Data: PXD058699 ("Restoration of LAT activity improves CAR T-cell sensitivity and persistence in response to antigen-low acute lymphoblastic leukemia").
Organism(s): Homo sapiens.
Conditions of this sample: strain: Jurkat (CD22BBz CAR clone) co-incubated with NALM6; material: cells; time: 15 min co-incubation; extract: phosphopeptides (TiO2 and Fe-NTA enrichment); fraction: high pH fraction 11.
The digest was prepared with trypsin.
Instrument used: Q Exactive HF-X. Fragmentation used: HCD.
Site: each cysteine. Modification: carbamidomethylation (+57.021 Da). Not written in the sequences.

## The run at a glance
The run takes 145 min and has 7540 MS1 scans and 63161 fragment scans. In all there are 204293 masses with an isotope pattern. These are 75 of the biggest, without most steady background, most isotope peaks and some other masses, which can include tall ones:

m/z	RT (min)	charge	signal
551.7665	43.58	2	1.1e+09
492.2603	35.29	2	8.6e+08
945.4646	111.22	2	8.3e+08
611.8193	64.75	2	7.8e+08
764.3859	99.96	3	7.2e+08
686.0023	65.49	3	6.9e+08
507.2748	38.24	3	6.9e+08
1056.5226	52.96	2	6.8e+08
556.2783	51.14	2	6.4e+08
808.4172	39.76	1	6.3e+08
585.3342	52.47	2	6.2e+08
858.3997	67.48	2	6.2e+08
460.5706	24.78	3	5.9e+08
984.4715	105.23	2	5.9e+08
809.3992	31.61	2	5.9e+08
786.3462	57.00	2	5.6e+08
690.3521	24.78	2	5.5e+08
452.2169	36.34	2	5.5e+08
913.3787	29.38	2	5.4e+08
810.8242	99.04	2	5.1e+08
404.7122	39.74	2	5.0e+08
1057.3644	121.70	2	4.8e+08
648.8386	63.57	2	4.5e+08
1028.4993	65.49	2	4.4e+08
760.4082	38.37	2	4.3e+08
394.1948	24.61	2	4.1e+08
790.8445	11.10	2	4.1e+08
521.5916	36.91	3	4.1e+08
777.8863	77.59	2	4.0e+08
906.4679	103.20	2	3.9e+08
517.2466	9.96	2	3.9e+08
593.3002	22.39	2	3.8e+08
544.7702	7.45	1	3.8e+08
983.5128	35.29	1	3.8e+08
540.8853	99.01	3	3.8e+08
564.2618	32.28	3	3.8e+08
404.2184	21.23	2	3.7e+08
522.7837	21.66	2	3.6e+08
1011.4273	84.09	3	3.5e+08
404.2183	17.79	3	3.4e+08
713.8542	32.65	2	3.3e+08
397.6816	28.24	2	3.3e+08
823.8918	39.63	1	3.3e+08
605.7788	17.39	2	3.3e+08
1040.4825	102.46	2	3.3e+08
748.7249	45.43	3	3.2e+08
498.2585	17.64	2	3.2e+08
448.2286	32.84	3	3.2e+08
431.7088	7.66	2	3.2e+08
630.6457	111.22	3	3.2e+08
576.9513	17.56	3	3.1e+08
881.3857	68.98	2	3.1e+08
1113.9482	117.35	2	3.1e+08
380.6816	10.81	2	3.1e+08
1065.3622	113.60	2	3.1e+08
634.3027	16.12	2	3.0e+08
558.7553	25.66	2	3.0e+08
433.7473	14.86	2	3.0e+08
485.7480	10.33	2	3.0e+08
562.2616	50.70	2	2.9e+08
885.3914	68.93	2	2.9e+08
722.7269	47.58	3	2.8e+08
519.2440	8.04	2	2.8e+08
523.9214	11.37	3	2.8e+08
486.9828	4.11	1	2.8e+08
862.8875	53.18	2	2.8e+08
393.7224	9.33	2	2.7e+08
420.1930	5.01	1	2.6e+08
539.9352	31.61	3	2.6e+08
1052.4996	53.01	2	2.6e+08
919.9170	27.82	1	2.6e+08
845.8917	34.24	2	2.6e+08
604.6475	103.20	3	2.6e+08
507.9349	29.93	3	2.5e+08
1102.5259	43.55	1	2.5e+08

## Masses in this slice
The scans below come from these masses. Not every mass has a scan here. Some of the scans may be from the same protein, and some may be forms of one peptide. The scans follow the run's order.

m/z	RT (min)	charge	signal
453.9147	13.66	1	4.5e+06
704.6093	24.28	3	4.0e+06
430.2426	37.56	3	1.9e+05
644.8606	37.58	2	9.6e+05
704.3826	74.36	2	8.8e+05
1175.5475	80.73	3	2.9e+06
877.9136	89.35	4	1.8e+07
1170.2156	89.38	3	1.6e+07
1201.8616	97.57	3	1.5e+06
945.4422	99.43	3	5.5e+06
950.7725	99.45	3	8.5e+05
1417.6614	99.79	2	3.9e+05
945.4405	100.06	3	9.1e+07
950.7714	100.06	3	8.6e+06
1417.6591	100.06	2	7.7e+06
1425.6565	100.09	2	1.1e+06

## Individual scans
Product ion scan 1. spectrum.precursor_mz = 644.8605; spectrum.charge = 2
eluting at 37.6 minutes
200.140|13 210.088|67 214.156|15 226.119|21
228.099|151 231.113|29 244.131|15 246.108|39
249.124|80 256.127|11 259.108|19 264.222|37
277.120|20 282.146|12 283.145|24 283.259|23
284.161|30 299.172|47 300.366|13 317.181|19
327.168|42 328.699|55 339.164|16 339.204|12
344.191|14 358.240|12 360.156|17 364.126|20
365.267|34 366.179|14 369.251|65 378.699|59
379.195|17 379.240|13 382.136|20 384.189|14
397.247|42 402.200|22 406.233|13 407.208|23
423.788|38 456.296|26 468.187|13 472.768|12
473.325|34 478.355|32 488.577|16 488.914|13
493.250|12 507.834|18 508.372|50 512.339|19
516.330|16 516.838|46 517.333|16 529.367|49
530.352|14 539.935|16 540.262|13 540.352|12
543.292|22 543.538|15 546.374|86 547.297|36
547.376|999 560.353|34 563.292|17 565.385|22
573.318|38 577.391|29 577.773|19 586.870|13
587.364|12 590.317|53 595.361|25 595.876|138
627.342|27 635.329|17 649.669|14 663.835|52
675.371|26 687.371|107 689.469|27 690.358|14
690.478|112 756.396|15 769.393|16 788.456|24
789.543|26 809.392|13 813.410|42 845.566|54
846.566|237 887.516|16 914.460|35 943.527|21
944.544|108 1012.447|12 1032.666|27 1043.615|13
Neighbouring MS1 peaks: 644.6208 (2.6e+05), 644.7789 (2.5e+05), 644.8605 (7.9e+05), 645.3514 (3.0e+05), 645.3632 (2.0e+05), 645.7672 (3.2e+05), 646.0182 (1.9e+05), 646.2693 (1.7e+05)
Fragment matches:
y2 +K(+4)K(+4)	283.259
y4 +PQ	508.372
y5 +S(ph)	675.371
y6 +L	788.456
y7 +V	887.516
y8 +G	944.544
y9 +V	1043.615
b3 +ASS	246.108
b5 +VG	402.200
y5-H3PO4	577.391
y6-H3PO4	690.478
y7-H3PO4	789.543
y8-H3PO4	846.566
y8-H3PO4++	423.788
y9-H3PO4++	473.325
y10-H3PO4	1032.666
y10-H3PO4++	516.838
y11-H3PO4++	560.353
b3-H2O	228.099
b4-H2O	327.168
b5-H2O	384.189
precursor-H3PO4++	595.876
int SVG-H2O	226.119
int SVG	244.131
int PQK(+4)	358.240
int VGVL	369.251
Rank 1: ASSVGVLS(ph)PQK(+4)K(+4) (prob. 99%)
From: HMG domain-containing protein 4 (HMGXB4, Q9UGU5)

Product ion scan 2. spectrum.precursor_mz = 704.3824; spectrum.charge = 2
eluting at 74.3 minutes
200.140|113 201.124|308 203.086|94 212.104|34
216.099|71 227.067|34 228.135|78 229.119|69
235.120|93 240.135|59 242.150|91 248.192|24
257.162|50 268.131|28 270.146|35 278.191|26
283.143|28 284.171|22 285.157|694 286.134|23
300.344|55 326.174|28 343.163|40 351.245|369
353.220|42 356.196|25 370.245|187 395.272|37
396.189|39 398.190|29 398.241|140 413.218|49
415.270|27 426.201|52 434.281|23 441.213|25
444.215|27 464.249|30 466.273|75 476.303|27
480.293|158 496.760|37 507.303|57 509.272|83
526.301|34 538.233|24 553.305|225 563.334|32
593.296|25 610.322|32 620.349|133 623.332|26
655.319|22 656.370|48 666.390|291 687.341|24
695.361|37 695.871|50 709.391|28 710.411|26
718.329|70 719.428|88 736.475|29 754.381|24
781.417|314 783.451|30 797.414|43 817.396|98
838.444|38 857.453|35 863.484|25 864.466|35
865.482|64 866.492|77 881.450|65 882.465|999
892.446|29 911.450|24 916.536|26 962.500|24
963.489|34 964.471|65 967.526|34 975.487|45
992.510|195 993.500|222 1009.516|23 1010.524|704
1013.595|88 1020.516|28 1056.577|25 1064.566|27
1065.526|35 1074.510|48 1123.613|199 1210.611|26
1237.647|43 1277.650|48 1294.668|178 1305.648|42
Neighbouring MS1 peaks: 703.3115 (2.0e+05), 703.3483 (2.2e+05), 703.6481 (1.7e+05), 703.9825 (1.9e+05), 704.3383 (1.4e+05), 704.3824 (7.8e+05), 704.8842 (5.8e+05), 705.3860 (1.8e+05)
Fragment matches:
y3 +GLR(+6)	351.245
y4 +D	466.273
y5 +S	553.305
y6 +L	666.390
y7 +D	781.417
y8 +T	882.465
y9 +Q	1010.524
y10 +L	1123.613
y11 +N	1237.647
y12 +G	1294.668
b3 +IGN	285.157
b4 +L	398.241
b5 +Q	526.301
y9-H2O	992.510
y9-NH3	993.500
y9-H2O++	496.760
y12-NH3	1277.650
b3-NH3	268.131
b5-NH3	509.272
b6-NH3	610.322
a3	257.162
a4	370.245
precursor-NH3++	695.871
int NL-CO	200.140
int LS	201.124
int NL	228.135
int DL	229.119
int LQ	242.150
int NLQ	356.196
int GNLQ	413.218
Rank 1: IGNLQTDLSDGLR(+6) (prob. 99%)
From: Filamin-B (FLNB, O75369)

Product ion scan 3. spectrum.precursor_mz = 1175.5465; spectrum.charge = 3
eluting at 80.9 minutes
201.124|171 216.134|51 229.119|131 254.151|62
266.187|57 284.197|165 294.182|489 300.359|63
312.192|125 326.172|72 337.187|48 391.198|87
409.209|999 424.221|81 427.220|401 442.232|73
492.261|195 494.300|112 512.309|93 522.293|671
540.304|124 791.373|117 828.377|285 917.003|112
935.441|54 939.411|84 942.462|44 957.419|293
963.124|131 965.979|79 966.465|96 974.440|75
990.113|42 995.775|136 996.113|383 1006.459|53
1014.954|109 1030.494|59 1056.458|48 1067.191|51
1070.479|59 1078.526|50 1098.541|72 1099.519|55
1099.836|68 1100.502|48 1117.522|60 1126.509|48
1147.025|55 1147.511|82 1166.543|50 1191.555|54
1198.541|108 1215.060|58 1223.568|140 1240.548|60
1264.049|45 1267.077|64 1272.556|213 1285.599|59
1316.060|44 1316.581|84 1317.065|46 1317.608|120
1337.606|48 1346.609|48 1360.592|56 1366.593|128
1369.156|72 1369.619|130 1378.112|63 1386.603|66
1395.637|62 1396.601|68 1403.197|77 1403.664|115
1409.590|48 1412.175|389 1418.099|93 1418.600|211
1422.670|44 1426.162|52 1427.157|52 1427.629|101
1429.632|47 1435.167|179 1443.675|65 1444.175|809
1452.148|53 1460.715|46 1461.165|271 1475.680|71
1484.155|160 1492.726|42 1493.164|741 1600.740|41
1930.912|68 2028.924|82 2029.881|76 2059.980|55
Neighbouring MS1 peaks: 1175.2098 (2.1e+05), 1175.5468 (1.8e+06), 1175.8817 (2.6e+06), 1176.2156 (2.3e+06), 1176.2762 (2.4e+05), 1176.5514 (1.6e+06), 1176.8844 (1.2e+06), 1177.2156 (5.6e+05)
Fragment matches:
y4	492.261
y17	2028.924
y17++	1014.954
y22++	1272.556
y23++ +S	1316.060
y24++ +T	1366.593
y27++ +PGV	1493.164
b2 +DL	229.119
b3 +P	326.172
b4 +T	427.220
b5 +I	540.304
y8-H2O	1030.494
y16-H2O++	957.419
y17-H3PO4++	965.979
y18-H3PO4	2059.980
y18-H2O++	1070.479
y22-H3PO4++	1223.568
y22-CH4SO++	1240.548
y22-NH3++	1264.049
y23-H3PO4++	1267.077
y24-H3PO4++	1317.608
y26-H3PO4++	1395.637
y27-H3PO4++	1444.175
y27-CH4SO++	1461.165
y27-H2O++	1484.155
b4-H2O	409.209
b5-H2O	522.293
a2	201.124
a5	512.309
int PGV	254.151
int LPT-H2O	294.182
int LPT	312.192
int PGVTS	442.232
Rank 1: DLPTIPGVTSPSSDEPPM(ox)EASQSHLR(+6)NS(ph)PEDK(+4) (prob. 75%) / DLPTIPGVTSPSSDEPPM(ox)EASQS(ph)HLR(+6)NSPEDK(+4) (prob. 10%) / another sequence or form (prob. 15%)
These differ only in where the modification sits.
From: Eukaryotic translation initiation factor 4E-binding protein 1 (EIF4EBP1, Q13541)

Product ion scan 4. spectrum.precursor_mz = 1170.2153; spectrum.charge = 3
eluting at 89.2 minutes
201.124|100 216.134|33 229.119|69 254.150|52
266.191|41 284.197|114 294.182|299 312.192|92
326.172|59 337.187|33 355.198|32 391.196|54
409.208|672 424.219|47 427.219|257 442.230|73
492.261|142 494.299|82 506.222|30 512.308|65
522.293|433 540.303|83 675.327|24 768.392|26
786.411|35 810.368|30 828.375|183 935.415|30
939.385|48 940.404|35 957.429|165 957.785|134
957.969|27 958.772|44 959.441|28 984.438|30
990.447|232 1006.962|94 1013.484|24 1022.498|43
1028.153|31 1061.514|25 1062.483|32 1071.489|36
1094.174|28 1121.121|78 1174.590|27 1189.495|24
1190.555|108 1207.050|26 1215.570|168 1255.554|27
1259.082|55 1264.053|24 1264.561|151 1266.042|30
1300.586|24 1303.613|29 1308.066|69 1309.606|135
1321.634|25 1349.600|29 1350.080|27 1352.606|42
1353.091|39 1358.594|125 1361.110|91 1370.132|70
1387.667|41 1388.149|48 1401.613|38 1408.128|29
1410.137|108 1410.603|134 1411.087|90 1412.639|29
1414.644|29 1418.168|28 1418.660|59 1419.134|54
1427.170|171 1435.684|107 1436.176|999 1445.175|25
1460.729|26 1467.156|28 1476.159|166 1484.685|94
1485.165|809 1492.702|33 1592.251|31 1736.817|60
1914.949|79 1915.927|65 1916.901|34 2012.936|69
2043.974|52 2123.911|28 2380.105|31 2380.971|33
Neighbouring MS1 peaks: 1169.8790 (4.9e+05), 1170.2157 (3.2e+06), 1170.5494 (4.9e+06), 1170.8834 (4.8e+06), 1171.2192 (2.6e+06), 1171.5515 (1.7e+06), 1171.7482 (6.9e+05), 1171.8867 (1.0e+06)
Fragment matches:
y4	492.261
y7 +R(+6)NS(ph)	935.415
y17	2012.936
y17++	1006.962
y18++ +E	1071.489
y22++	1264.561
y23++ +S	1308.066
y24++ +T	1358.594
y25++ +V	1408.128
y27++ +PG	1485.165
y30+++ +PTI	1094.174
b2 +DL	229.119
b3 +P	326.172
b4 +T	427.219
b5 +I	540.303
y6-H3PO4	675.327
y17-H3PO4	1914.949
y17-H3PO4++	957.969
y18-H3PO4	2043.974
y18-H3PO4++	1022.498
y18-H2O++	1062.483
y22-H3PO4++	1215.570
y23-H3PO4++	1259.082
y24-H3PO4++	1309.606
y24-H2O++	1349.600
y24-NH3++	1350.080
y26-H3PO4++	1387.667
y27-H3PO4++	1436.176
y27-H2O++	1476.159
b4-H2O	409.208
b5-H2O	522.293
a2	201.124
a5	512.308
int PGV	254.150
int LPT-H2O	294.182
int LPT	312.192
int PGVT	355.198
int PGVTS	442.230
Rank 1: DLPTIPGVTSPSSDEPPMEASQSHLR(+6)NS(ph)PEDK(+4) (prob. 85%) / another sequence or form (prob. 15%)
From: Eukaryotic translation initiation factor 4E-binding protein 1 (EIF4EBP1, Q13541)

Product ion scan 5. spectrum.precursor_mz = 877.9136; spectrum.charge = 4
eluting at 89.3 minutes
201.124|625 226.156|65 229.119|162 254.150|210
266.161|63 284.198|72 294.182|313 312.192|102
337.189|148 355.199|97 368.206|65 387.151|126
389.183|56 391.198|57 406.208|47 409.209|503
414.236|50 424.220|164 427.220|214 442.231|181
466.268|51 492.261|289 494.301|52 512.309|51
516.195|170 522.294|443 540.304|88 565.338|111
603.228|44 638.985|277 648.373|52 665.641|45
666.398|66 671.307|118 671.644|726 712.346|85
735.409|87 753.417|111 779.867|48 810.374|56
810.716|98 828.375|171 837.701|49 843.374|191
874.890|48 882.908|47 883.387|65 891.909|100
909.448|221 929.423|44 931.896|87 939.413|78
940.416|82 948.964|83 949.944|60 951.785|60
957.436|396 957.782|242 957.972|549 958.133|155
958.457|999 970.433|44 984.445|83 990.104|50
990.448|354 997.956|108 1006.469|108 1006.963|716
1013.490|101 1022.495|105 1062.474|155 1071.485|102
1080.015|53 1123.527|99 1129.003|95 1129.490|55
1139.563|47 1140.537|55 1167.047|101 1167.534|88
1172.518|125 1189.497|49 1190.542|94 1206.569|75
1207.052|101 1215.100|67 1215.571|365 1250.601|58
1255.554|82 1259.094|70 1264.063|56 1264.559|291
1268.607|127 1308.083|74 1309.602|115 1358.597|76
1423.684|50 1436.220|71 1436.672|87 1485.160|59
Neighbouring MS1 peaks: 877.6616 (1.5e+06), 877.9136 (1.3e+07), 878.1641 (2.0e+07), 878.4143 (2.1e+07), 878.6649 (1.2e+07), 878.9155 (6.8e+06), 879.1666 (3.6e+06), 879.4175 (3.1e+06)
Same neutral mass as scan 4, in a different charge state and at about the same time. Shared peaks include scan 4's b5, y4, y17++, y18++, y22++, y23++, y24++ and y27++.
Fragment matches:
y4	492.261
y6++ +NS(ph)	387.151
y13++	779.867
y17++	1006.963
y17+++	671.644
y18++ +E	1071.485
y19++ +D	1129.003
y20++ +S	1172.518
y22++ +PS	1264.559
y22+++	843.374
y23++ +S	1308.083
y24++ +T	1358.597
y27++ +PGV	1485.160
y27+++	990.448
b2 +DL	229.119
b4 +PT	427.220
b5 +I	540.304
b28+++	1006.469
y16-H3PO4++	909.448
y17-H3PO4++	957.972
y17-H2O++	997.956
y18-H3PO4++	1022.495
y18-H2O++	1062.474
y19-H3PO4++	1080.015
y20-H3PO4++	1123.527
y21-H3PO4++	1167.047
y22-H3PO4++	1215.571
y23-H3PO4++	1259.094
y24-H3PO4++	1309.602
b4-H2O	409.209
b5-H2O	522.294
a2	201.124
a5	512.309
int PGV	254.150
int LPT-H2O	294.182
int LPT	312.192
int PGVT	355.199
int PGVTS	442.231
int PTIPG	466.268
int PSSDE	516.195
int PTIPGV	565.338
Rank 1: DLPTIPGVTSPSSDEPPMEASQSHLR(+6)NS(ph)PEDK(+4) (prob. 55%) / DLPTIPGVTSPSSDEPPMEAS(ph)QSHLR(+6)NSPEDK(+4) (prob. 25%) / DLPTIPGVTSPSSDEPPMEASQS(ph)HLR(+6)NSPEDK(+4) (prob. 15%)
These differ only in where the modification sits.
From: Eukaryotic translation initiation factor 4E-binding protein 1 (EIF4EBP1, Q13541)

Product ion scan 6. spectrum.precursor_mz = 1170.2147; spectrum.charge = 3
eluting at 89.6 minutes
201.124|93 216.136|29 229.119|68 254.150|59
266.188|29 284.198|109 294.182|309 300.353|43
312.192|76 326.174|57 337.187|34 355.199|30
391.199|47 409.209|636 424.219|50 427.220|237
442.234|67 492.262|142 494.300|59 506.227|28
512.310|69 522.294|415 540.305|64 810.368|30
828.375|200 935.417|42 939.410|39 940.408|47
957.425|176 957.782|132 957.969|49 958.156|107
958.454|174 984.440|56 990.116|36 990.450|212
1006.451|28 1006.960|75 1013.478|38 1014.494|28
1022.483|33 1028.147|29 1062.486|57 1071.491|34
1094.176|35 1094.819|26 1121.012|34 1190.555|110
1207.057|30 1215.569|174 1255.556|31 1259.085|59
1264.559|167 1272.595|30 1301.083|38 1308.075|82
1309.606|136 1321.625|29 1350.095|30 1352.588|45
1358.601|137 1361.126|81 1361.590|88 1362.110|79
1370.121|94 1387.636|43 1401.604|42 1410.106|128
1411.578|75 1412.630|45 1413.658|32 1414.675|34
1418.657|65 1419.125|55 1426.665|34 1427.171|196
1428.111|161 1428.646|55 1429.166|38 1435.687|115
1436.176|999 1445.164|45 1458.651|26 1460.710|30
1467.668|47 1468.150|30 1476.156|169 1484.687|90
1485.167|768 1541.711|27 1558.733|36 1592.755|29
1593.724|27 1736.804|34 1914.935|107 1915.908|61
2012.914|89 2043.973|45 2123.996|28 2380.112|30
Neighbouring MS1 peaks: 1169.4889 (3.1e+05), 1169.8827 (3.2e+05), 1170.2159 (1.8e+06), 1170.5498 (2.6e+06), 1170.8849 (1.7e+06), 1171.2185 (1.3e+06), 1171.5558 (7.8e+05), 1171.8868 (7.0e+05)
The same precursor as scan 4 and at about the same time. Shared peaks include scan 4's y17, y17++, y18++, y22++, y23++, y24++, y27++ and y30+++.
Fragment matches:
y4	492.262
y7 +R(+6)NS(ph)	935.417
y10 +SHL	1272.595
y13 +ASQ	1558.733
y17	2012.914
y17++	1006.960
y18++ +E	1071.491
y22++	1264.559
y23++ +S	1308.075
y24++ +T	1358.601
y27++ +PGV	1485.167
y28++ +I	1541.711
y30+++ +PT	1094.176
b2 +DL	229.119
b3 +P	326.174
b4 +T	427.220
b5 +I	540.305
y17-H3PO4	1914.935
y17-H3PO4++	957.969
y18-H3PO4	2043.973
y18-H2O++	1062.486
y22-H3PO4++	1215.569
y23-H3PO4++	1259.085
y24-H3PO4++	1309.606
y24-NH3++	1350.095
y27-H3PO4++	1436.176
y27-H2O++	1476.156
b4-H2O	409.209
b5-H2O	522.294
a2	201.124
a5	512.310
int PGV	254.150
int LPT-H2O	294.182
int LPT	312.192
int PGVT	355.199
int PGVTS	442.234
Rank 1: DLPTIPGVTSPSSDEPPMEASQSHLR(+6)NS(ph)PEDK(+4) (prob. 85%) / another sequence or form (prob. 15%)
From: Eukaryotic translation initiation factor 4E-binding protein 1 (EIF4EBP1, Q13541)

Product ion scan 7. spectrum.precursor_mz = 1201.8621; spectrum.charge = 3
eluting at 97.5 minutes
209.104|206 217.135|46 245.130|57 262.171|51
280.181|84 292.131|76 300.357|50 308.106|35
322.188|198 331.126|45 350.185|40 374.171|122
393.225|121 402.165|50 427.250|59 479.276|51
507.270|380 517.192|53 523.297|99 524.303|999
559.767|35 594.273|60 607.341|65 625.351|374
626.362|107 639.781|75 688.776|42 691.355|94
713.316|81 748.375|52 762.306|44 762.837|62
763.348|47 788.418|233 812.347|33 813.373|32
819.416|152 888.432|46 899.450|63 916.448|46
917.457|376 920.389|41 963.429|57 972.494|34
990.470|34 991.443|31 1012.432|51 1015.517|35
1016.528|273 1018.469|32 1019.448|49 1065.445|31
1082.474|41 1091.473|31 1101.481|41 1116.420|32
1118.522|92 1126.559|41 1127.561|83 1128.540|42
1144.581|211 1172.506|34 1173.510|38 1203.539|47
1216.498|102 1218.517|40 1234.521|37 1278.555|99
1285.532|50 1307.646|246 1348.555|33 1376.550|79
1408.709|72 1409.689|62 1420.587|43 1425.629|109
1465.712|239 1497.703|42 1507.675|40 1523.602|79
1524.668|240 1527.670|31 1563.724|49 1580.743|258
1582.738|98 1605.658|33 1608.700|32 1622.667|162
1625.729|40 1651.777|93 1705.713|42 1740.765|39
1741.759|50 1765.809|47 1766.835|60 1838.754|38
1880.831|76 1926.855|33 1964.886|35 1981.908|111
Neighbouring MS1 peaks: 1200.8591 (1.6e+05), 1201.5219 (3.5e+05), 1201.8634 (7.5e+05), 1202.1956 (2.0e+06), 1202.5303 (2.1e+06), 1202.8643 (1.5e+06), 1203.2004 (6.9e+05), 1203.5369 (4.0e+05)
Fragment matches:
y2 +EK(+4)	280.181
y3 +F	427.250
y4 +P	524.303
y5 +T	625.351
y6 +Y	788.418
y7 +E	917.457
y8 +V	1016.528
y9 +Q	1144.581
y10 +Y	1307.646
y11 +T	1408.709
y12 +G	1465.712
y13 +D	1580.743
y14 +A	1651.777
y15 +N	1765.809
y16 +D	1880.831
y17 +T	1981.908
y17++	991.443
b2 +AH	209.104
b3 +I	322.188
b4 +A	393.225
b5 +N	507.270
b7 +PS	691.355
b8 +G	748.375
b9 +A	819.416
b12 +S(ph)TE	1216.498
b13 +C	1376.550
b13++	688.776
b14 +F	1523.602
b14++	762.306
b15 +V	1622.667
b17 +TD	1838.754
y2-H2O	262.171
y5-H2O	607.341
y7-H2O	899.450
y9-H2O	1126.559
y9-NH3	1127.561
y13-NH3	1563.724
y17-NH3	1964.886
b5-H2O++	245.130
b10-H3PO4	888.432
b12-H3PO4	1118.522
b12-H3PO4++	559.767
b13-H3PO4	1278.555
b13-H3PO4++	639.781
b14-H3PO4	1425.629
b14-H3PO4++	713.316
b15-NH3	1605.658
b16-H3PO4	1625.729
b16-H2O	1705.713
b16-H3PO4++	813.373
b17-H3PO4	1740.765
b19-H3PO4++	963.429
b24-H2O++	1285.532
a5	479.276
int YQ	292.131
int CF	308.106
int TDN	331.126
int PFE	374.171
int TDNA	402.165
b17-H3PO4 13C	1741.759
Rank 1: AHIANPSGAS(ph)TECFVTDNADGTYQVEYTPFEK(+4) (prob. 80%) / AHIANPSGAST(ph)ECFVTDNADGTYQVEYTPFEK(+4) (prob. 15%)
These differ only in where the modification sits.
From: Filamin-B (FLNB, O75369)

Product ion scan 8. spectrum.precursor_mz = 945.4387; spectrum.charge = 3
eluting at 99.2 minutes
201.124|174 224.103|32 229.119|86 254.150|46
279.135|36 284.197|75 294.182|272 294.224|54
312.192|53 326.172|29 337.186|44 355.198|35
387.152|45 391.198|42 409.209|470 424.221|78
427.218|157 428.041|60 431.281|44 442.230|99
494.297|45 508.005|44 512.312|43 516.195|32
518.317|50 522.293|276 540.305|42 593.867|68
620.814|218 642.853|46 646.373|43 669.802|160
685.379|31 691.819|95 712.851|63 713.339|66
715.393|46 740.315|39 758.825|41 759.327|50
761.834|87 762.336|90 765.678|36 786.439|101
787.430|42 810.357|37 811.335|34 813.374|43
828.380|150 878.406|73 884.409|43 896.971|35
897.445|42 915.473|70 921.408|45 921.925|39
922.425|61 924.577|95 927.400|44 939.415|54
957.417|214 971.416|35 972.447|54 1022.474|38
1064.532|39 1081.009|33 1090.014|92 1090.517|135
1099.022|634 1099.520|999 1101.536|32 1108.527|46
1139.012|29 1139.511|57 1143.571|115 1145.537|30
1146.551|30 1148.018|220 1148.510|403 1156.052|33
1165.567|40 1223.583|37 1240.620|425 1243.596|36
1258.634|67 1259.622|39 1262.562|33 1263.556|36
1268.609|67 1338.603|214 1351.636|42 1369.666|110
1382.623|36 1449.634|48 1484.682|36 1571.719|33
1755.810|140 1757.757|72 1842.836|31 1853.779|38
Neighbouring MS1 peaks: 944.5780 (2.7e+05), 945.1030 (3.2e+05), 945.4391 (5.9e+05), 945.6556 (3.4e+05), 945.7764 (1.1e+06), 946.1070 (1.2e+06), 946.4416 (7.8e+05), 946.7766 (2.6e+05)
Relative to scan 6, this peptide measures about 674.33 Da lighter. Recurring here: scan 6's b2, b3, b4 and b5. Shifted by that mass, divided by the ion's charge: scan 6's y13 to 884.409 (y7 here), y17 to 1338.603 (y11 here), y17++ to 669.802 (y11++ here), y22++ to 927.400 (y16++ here), y27++ to 1148.018 (y21++ here).
Fragment matches:
y2 +LR(+6)	294.224
y3 +H	431.281
y4 +S	518.317
y5 +Q	646.373
y6 +S(ph)	813.374
y7 +A	884.409
y11	1338.603
y11++	669.802
y16	1853.779
y16++	927.400
y21++	1148.018
b2 +DL	229.119
b3 +P	326.172
b4 +T	427.218
b5 +I	540.305
y6-H3PO4	715.393
y7-H3PO4	786.439
y8-H3PO4	915.473
y10-H3PO4	1143.571
y11-H3PO4	1240.620
y11-H3PO4++	620.814
y12-H3PO4	1369.666
y12-H2O	1449.634
y13-H3PO4	1484.682
y14-H3PO4	1571.719
y16-H3PO4	1755.810
y16-H3PO4++	878.406
y17-H3PO4	1842.836
y17-H3PO4++	921.925
y18-H3PO4++	972.447
y21-H3PO4++	1099.022
y21-H2O++	1139.012
y21-NH3++	1139.511
y25-NH3++	1351.636
b4-H2O	409.209
b5-H2O	522.293
a2	201.124
a5	512.312
int PGV	254.150
int LPT-H2O	294.182
int LPT	312.192
int PGVT	355.198
int PSSD	387.152
int PGVTS	442.230
int PSSDE	516.195
y17-H3PO4++ 13C	922.425
y21-H3PO4++ 13C	1099.520
y21++ 13C	1148.510
Rank 1: DLPTIPGVTSPSSDEPPMEAS(ph)QSHLR(+6) (prob. 99%)
From: Eukaryotic translation initiation factor 4E-binding protein 1 (EIF4EBP1, Q13541)

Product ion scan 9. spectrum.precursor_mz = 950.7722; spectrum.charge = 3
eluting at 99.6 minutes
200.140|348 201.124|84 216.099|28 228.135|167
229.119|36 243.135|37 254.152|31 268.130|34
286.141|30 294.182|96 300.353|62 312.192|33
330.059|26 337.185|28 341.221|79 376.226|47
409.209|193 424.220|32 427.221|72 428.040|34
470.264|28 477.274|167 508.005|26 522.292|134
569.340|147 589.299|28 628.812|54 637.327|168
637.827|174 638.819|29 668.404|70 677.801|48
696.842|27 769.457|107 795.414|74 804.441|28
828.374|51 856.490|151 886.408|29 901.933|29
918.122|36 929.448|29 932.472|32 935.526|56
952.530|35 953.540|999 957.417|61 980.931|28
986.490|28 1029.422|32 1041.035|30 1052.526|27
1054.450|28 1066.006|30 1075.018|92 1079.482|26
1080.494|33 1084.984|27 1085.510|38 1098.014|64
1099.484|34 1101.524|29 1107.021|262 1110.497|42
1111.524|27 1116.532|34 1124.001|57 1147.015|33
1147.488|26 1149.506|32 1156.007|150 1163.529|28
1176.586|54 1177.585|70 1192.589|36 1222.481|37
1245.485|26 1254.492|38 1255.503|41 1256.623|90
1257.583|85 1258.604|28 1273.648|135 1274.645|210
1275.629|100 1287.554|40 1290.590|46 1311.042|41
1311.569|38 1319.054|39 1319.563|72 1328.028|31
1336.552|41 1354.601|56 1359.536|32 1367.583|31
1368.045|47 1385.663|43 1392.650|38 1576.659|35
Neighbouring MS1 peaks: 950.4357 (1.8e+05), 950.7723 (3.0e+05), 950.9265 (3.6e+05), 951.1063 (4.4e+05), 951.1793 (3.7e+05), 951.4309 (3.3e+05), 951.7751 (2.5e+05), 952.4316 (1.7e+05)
Fragment matches:
y11	1354.601
y11++	677.801
y21++	1156.007
b2 +DL	229.119
b4 +PT	427.221
y11-H3PO4	1256.623
y11-CH4SO	1290.590
y11-H3PO4++	628.812
y12-H3PO4	1385.663
y16-H3PO4++	886.408
y21-H3PO4++	1107.021
y21-CH4SO++	1124.001
y21-NH3++	1147.488
b4-H2O	409.209
b5-H2O	522.292
a2	201.124
precursor-H3PO4+++	918.122
Rank 1: DLPTIPGVTSPSSDEPPM(ox)EASQS(ph)HLR(+6) (prob. 35%) / DLPTIPGVTSPSSDEPPM(ox)EAS(ph)QSHLR(+6) (prob. 25%) / DLPTIPGVTSPS(ph)SDEPPM(ox)EASQSHLR(+6) (prob. 15%) / DLPTIPGVTSPSS(ph)DEPPM(ox)EASQSHLR(+6) (prob. 10%) / another sequence or form (prob. 15%)
These differ only in where the modification sits.
From: Eukaryotic translation initiation factor 4E-binding protein 1 (EIF4EBP1, Q13541)

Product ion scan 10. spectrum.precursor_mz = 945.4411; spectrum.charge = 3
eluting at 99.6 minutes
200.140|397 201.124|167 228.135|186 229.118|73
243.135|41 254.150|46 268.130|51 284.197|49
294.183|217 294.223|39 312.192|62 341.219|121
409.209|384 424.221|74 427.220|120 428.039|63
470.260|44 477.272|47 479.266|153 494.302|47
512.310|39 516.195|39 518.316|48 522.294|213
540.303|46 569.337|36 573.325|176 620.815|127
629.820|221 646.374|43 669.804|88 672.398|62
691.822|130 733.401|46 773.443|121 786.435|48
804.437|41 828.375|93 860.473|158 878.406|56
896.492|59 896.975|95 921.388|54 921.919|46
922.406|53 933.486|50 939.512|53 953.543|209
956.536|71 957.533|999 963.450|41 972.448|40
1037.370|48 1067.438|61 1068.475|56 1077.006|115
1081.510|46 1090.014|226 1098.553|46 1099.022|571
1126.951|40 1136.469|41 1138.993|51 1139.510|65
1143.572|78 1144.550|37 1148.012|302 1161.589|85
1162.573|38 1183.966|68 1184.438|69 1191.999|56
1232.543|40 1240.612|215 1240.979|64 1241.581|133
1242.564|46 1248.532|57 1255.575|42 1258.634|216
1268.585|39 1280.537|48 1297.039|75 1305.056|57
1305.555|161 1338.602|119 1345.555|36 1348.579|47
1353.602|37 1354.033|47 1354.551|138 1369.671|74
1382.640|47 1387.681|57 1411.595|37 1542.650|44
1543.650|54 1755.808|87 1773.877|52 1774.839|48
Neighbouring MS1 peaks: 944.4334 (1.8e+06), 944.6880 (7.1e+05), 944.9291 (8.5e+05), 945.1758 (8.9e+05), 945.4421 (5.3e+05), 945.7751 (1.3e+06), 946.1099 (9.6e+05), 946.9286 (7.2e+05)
The same precursor as scan 8 and at about the same time. A modification may sit on another residue here, which would move the fragments between the two sites. Recurring here: that scan's b2, b4, b5, y2, y4, y5 and y21++.
Fragment matches:
y2 +LR(+6)	294.223
y4 +SH	518.316
y5 +Q	646.374
y6 +S	733.401
y7 +A	804.437
y8 +E	933.486
y10 +PM	1161.589
y11 +P	1258.634
y11++	629.820
y12 +E	1387.681
y21++	1148.012
b2 +DL	229.118
b4 +PT	427.220
b5 +I	540.303
y7-H2O	786.435
y10-H2O	1143.572
y10-NH3	1144.550
y11-H2O	1240.612
y11-H2O++	620.815
y12-H2O	1369.671
y16-H3PO4	1755.808
y16-H3PO4++	878.406
y17-H3PO4++	921.919
y18-H3PO4++	972.448
y21-H3PO4++	1099.022
y21-H2O++	1138.993
y21-NH3++	1139.510
b4-H2O	409.209
b5-H2O	522.294
a2	201.124
a5	512.310
int PGV	254.150
int LPT-H2O	294.183
int LPT	312.192
Rank 1: DLPTIPGVTSPS(ph)SDEPPMEASQSHLR(+6) (prob. 50%) / DLPTIPGVTSPSS(ph)DEPPMEASQSHLR(+6) (prob. 30%) / DLPTIPGVTS(ph)PSSDEPPMEASQSHLR(+6) (prob. 15%)
These differ only in where the modification sits.
From: Eukaryotic translation initiation factor 4E-binding protein 1 (EIF4EBP1, Q13541)

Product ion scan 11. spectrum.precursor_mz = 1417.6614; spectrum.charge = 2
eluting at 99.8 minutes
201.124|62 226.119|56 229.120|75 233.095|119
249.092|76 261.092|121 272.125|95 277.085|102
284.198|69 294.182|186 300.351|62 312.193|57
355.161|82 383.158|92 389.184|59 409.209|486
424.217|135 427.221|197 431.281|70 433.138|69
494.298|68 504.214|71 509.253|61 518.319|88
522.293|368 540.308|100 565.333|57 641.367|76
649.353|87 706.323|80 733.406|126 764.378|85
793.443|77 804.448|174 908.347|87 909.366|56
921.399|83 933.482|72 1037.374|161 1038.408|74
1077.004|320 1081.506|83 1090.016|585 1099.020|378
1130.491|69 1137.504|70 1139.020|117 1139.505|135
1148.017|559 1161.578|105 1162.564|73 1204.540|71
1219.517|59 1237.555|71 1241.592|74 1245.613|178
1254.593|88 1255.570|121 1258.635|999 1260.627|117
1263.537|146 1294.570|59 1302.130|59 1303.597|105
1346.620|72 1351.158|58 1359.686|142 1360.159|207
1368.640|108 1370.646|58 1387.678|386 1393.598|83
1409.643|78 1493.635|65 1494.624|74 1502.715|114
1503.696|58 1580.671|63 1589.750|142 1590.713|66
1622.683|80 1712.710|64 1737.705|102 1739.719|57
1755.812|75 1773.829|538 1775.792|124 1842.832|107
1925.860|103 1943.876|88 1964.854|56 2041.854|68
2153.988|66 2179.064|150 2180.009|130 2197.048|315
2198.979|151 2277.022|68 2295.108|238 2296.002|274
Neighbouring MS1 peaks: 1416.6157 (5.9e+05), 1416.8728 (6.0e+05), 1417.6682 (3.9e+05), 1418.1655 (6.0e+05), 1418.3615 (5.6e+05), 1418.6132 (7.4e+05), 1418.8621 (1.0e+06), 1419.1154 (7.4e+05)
The same neutral mass as scan 8, at another charge. A modification may sit on another residue here, which would move the fragments between the two sites. Shared peaks include scan 8's b2, b4, b5, y3, y4 and y21++.
Fragment matches:
y3 +HLR(+6)	431.281
y4 +S	518.319
y6 +SQ	733.406
y7 +A	804.448
y8 +E	933.482
y10 +PM	1161.578
y11 +P	1258.635
y12 +E	1387.678
y13 +D	1502.715
y14 +S	1589.750
y16 +PS	1773.829
y18 +TS(ph)	2041.854
y21++ +PGV	1148.017
y22++ +I	1204.540
y24++ +PT	1303.597
y25++ +L	1360.159
b2 +DL	229.120
b4 +PT	427.221
b5 +I	540.308
b8 +PGV	793.443
y11-NH3	1241.592
y12-NH3	1370.646
y16-H2O	1755.812
y17-H3PO4	1842.832
y18-H3PO4	1943.876
y21-H3PO4	2197.048
y21-H2O	2277.022
y21-H3PO4++	1099.020
y21-H2O++	1139.020
y21-NH3++	1139.505
y24-H3PO4++	1254.593
y24-H2O++	1294.570
y25-H2O++	1351.158
b4-H2O	409.209
b5-H2O	522.293
a2	201.124
precursor-H3PO4++	1368.640
int ME-CO	233.095
int ME	261.092
int PSS	272.125
int LPT-H2O	294.182
int LPT	312.193
int PTIPGV	565.333
Rank 1: DLPTIPGVTS(ph)PSSDEPPMEASQSHLR(+6) (prob. 95%)
From: Eukaryotic translation initiation factor 4E-binding protein 1 (EIF4EBP1, Q13541)

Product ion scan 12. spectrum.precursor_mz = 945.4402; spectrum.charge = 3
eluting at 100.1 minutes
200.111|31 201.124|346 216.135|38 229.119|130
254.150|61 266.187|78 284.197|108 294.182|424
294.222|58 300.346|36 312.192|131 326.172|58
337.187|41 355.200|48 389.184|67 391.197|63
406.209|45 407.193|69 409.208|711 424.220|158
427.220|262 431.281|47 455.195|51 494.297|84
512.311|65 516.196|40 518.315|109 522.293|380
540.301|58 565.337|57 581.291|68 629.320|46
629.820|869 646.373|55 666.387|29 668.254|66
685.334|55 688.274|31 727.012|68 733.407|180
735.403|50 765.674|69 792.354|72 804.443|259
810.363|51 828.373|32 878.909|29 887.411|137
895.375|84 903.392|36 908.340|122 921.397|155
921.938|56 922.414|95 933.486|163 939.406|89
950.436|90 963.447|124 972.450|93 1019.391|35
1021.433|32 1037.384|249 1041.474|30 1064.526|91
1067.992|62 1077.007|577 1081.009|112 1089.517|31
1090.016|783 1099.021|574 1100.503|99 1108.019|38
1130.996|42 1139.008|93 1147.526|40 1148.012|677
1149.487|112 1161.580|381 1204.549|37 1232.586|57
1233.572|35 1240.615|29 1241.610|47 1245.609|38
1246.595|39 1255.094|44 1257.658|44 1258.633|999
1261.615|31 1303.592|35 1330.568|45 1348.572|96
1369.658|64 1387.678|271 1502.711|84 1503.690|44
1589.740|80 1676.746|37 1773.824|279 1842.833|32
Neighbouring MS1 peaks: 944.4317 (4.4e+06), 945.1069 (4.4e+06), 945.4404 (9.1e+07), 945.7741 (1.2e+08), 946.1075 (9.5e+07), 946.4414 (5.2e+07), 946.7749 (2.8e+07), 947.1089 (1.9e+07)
Same precursor as scan 8. A modification may sit on another residue here, which would move the fragments between the two sites. Shared peaks include that scan's b3, b4, b5, y2, y3, y4, y5 and y21++.
Fragment matches:
y2 +LR(+6)	294.222
y3 +H	431.281
y4 +S	518.315
y5 +Q	646.373
y6 +S	733.407
y7 +A	804.443
y8 +E	933.486
y9 +M	1064.526
y10 +P	1161.580
y10++	581.291
y11 +P	1258.633
y11++	629.820
y12 +E	1387.678
y13 +D	1502.711
y14 +S	1589.740
y15 +S	1676.746
y16 +P	1773.824
y16++	887.411
y18++ +TS(ph)	1021.433
y21++ +PGV	1148.012
y22++ +I	1204.549
y24++ +PT	1303.592
b2 +DL	229.119
b3 +P	326.172
b4 +T	427.220
b5 +I	540.301
y11-H2O	1240.615
y11-NH3	1241.610
y12-H2O	1369.658
y12-H2O++	685.334
y16-NH3++	878.909
y17-H3PO4	1842.833
y18-H3PO4++	972.450
y21-H3PO4++	1099.021
y21-H2O++	1139.008
b4-H2O	409.208
b5-H2O	522.293
a2	201.124
a5	512.311
int PGV	254.150
int LPT-H2O	294.182
int LPT	312.192
int PGVT	355.200
int EPPM	455.195
int PSSDE	516.196
int PTIPGV	565.337
Rank 1: DLPTIPGVTS(ph)PSSDEPPMEASQSHLR(+6) (prob. 95%)
From: Eukaryotic translation initiation factor 4E-binding protein 1 (EIF4EBP1, Q13541)

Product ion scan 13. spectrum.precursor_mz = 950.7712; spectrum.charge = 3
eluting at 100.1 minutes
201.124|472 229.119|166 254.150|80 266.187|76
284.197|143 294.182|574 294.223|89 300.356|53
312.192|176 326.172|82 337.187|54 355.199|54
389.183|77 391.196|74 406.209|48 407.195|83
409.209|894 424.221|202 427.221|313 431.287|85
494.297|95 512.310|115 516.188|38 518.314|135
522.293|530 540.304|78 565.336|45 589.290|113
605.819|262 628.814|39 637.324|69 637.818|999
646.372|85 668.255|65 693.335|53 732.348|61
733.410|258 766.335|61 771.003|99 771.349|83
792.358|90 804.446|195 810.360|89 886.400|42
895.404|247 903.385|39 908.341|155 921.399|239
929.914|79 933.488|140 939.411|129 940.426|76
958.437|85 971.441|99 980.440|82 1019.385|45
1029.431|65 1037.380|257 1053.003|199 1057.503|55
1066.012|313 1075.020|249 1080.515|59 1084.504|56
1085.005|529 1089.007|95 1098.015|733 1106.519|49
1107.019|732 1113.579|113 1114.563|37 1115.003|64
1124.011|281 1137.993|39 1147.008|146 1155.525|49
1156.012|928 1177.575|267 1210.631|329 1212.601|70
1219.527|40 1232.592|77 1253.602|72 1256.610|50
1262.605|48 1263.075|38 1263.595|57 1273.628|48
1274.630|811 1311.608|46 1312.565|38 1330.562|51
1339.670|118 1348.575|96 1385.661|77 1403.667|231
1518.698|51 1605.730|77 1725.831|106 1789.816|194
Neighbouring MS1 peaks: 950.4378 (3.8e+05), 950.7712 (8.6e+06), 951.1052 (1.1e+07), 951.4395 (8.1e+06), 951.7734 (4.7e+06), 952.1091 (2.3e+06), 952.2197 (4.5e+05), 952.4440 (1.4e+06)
Relative to scan 11, this peptide measures about 15.98 Da heavier. Recurring here: scan 11's b2, b4, b5, y3, y4, y6, y7 and y8. Shifted by that mass: that scan's y10 to 1177.575, y11 to 1274.630, y12 to 1403.667, y13 to 1518.698, y14 to 1605.730.
Fragment matches:
y2 +LR(+6)	294.223
y3 +H	431.287
y4 +S	518.314
y5 +Q	646.372
y6 +S	733.410
y7 +A	804.446
y8 +E	933.488
y9 +M(ox)	1080.515
y10 +P	1177.575
y10++	589.290
y11 +P	1274.630
y11++	637.818
y12 +E	1403.667
y13 +D	1518.698
y14 +S	1605.730
y16 +PS	1789.816
y16++	895.404
y18++ +TS(ph)	1029.431
y21++ +PGV	1156.012
y23++ +TI	1263.075
y24++ +P	1311.608
b2 +DL	229.119
b3 +P	326.172
b4 +T	427.221
b5 +I	540.304
y10-CH4SO	1113.579
y11-CH4SO	1210.631
y11-H2O	1256.610
y11-CH4SO++	605.819
y11-H2O++	628.814
y12-CH4SO	1339.670
y12-H2O	1385.661
y12-H2O++	693.335
y16-H2O++	886.400
y17-H3PO4++	929.914
y18-H3PO4++	980.440
y21-H3PO4++	1107.019
y21-CH4SO++	1124.011
y21-H2O++	1147.008
y24-H3PO4++	1262.605
b4-H2O	409.209
b5-H2O	522.293
a2	201.124
a5	512.310
int PGV	254.150
int LPT-H2O	294.182
int LPT	312.192
int PGVT	355.199
int PTIPGV	565.336
Rank 1: DLPTIPGVTS(ph)PSSDEPPM(ox)EASQSHLR(+6) (prob. 95%)
From: Eukaryotic translation initiation factor 4E-binding protein 1 (EIF4EBP1, Q13541)

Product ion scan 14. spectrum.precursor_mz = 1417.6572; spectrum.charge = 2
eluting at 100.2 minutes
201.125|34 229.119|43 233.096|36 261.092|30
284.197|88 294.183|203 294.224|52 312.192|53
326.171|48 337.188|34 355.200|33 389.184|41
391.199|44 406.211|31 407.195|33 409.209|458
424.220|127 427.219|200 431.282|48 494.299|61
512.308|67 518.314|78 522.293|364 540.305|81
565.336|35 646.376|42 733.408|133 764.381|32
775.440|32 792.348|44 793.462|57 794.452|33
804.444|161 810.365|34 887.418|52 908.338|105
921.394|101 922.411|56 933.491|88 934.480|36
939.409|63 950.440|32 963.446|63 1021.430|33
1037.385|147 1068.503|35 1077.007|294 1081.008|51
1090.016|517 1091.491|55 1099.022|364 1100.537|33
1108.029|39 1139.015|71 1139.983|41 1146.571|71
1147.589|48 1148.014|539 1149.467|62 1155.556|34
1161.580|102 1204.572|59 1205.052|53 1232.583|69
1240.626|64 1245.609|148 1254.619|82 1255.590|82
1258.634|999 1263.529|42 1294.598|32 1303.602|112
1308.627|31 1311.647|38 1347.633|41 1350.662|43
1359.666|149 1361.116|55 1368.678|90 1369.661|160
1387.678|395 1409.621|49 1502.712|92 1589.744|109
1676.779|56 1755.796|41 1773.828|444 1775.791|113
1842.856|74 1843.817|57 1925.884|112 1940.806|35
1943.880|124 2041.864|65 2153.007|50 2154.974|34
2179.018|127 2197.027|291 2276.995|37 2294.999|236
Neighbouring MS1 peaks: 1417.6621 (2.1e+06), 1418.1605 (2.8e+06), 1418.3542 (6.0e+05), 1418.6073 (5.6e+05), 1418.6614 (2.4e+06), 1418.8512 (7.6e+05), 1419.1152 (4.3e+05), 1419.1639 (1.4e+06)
Same neutral mass as scan 12, in a different charge state and at about the same time. Shared peaks include that scan's y14, y15, y16, y16++, y18++, y21++, y22++ and y24++.
Fragment matches:
y2 +LR(+6)	294.224
y3 +H	431.282
y4 +S	518.314
y5 +Q	646.376
y6 +S	733.408
y7 +A	804.444
y8 +E	933.491
y10 +PM	1161.580
y11 +P	1258.634
y12 +E	1387.678
y13 +D	1502.712
y14 +S	1589.744
y15 +S	1676.779
y16 +P	1773.828
y16++	887.418
y17 +S(ph)	1940.806
y18 +T	2041.864
y18++	1021.430
y21 +PGV	2294.999
y21++	1148.014
y22++ +I	1204.572
y24++ +PT	1303.602
b2 +DL	229.119
b3 +P	326.171
b4 +T	427.219
b5 +I	540.305
y11-H2O	1240.626
y12-H2O	1369.661
y16-H2O	1755.796
y17-H3PO4	1842.856
y18-H3PO4	1943.880
y21-H3PO4	2197.027
y21-H2O	2276.995
y21-H3PO4++	1099.022
y21-H2O++	1139.015
y22-H3PO4++	1155.556
y24-H3PO4++	1254.619
y24-H2O++	1294.598
b4-H2O	409.209
b5-H2O	522.293
b8-H2O	775.440
b12-H3PO4	1147.589
a2	201.125
a5	512.308
precursor-H3PO4++	1368.678
int ME-CO	233.096
int ME	261.092
int LPT-H2O	294.183
int LPT	312.192
int PGVT	355.200
int PTIPGV	565.336
Rank 1: DLPTIPGVTS(ph)PSSDEPPMEASQSHLR(+6) (prob. 98%)
From: Eukaryotic translation initiation factor 4E-binding protein 1 (EIF4EBP1, Q13541)

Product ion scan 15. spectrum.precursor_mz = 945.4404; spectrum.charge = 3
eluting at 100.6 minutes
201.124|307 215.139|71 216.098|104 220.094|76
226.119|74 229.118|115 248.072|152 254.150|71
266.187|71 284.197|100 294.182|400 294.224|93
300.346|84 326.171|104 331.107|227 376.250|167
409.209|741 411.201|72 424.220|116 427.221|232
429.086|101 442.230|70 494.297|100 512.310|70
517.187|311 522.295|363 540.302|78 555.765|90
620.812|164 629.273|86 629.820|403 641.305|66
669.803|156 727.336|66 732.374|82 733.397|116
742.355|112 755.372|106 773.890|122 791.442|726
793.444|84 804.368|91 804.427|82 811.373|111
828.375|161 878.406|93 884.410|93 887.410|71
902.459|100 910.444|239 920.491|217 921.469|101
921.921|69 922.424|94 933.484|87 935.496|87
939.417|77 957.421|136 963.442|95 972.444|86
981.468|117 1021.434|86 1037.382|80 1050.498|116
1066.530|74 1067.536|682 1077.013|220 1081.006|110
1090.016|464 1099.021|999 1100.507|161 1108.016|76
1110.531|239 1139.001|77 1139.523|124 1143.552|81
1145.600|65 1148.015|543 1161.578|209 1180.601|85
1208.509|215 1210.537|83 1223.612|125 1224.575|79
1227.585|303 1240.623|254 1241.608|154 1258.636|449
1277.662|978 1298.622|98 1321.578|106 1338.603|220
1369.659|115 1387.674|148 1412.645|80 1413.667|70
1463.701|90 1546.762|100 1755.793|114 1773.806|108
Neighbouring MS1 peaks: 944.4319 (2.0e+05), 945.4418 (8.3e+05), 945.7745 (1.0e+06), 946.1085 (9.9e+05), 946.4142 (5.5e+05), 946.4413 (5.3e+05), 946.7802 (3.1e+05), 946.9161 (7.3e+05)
Same neutral mass as scan 14, in a different charge state and at about the same time. Shared peaks include that scan's y8, y10, y11, y12, y16, y16++, y18++ and y21++.
Fragment matches:
y2 +LR(+6)	294.224
y6	733.397
y8 +EA	933.484
y10 +PM	1161.578
y11 +P	1258.636
y11++	629.820
y12 +E	1387.674
y16	1773.806
y16++	887.410
y18++ +TS(ph)	1021.434
y21++ +PGV	1148.015
b2 +DL	229.118
b3 +P	326.171
b4 +T	427.221
b5 +I	540.302
b8 +PGV	793.444
y11-H2O	1240.623
y11-NH3	1241.608
y11-H2O++	620.812
y12-H2O	1369.659
y16-H2O	1755.793
y16-H2O++	878.406
y17-H3PO4++	921.921
y18-H3PO4++	972.444
y20-H3PO4++	1050.498
y21-H3PO4++	1099.021
y21-H2O++	1139.001
b4-H2O	409.209
b5-H2O	522.295
a2	201.124
a5	512.310
int TI	215.139
int SQ	216.098
int PGV	254.150
y17-H3PO4++ 13C	922.424
Rank 1: DLPTIPGVTS(ph)PSSDEPPMEASQSHLR(+6) (prob. 85%) / DLPTIPGVTSPS(ph)SDEPPMEASQSHLR(+6) (prob. 10%)
These differ only in where the modification sits.
From: Eukaryotic translation initiation factor 4E-binding protein 1 (EIF4EBP1, Q13541)

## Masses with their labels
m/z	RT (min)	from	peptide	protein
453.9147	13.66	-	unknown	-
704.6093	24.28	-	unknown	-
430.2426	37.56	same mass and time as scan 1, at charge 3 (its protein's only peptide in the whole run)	ASSVGVLS(ph)PQK(+4)K(+4)	HMGXB4 (rests on one peptide)
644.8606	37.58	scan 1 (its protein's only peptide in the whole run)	ASSVGVLS(ph)PQK(+4)K(+4)	HMGXB4 (rests on one peptide)
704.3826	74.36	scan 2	IGNLQTDLSDGLR(+6)	FLNB
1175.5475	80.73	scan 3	DLPTIPGVTSPSSDEPPM(ox)EASQSHLR(+6)NS(ph)PEDK(+4) (site uncertain)	EIF4EBP1
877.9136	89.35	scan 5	DLPTIPGVTSPSSDEPPMEASQSHLR(+6)NS(ph)PEDK(+4) (site uncertain)	EIF4EBP1
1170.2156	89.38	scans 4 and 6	DLPTIPGVTSPSSDEPPMEASQSHLR(+6)NS(ph)PEDK(+4)	EIF4EBP1
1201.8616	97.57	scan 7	AHIANPSGAS(ph)TECFVTDNADGTYQVEYTPFEK(+4) (site uncertain)	FLNB
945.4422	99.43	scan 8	DLPTIPGVTSPSSDEPPMEAS(ph)QSHLR(+6)	EIF4EBP1
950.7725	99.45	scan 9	DLPTIPGVTSPSSDEPPM(ox)EASQS(ph)HLR(+6) (site uncertain)	EIF4EBP1
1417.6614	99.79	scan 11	DLPTIPGVTS(ph)PSSDEPPMEASQSHLR(+6)	EIF4EBP1
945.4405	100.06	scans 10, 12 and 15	DLPTIPGVTS(ph)PSSDEPPMEASQSHLR(+6)	EIF4EBP1
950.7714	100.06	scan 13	DLPTIPGVTS(ph)PSSDEPPM(ox)EASQSHLR(+6)	EIF4EBP1
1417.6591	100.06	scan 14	DLPTIPGVTS(ph)PSSDEPPMEASQSHLR(+6)	EIF4EBP1
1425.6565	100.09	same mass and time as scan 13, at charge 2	DLPTIPGVTS(ph)PSSDEPPM(ox)EASQSHLR(+6)	EIF4EBP1

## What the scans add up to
- Scans 2 and 7: 2 peptides of Filamin-B (FLNB, O75369). These scans cover residues 37-49 and 1268-1299 of its 2602 residues.
- Scans 3, 4, 5, 6, 8, 9, 10, 11, 12, 13, 14 and 15: 2 peptides of Eukaryotic translation initiation factor 4E-binding protein 1 (EIF4EBP1, Q13541). These scans cover residues 74-105 of its 118 residues.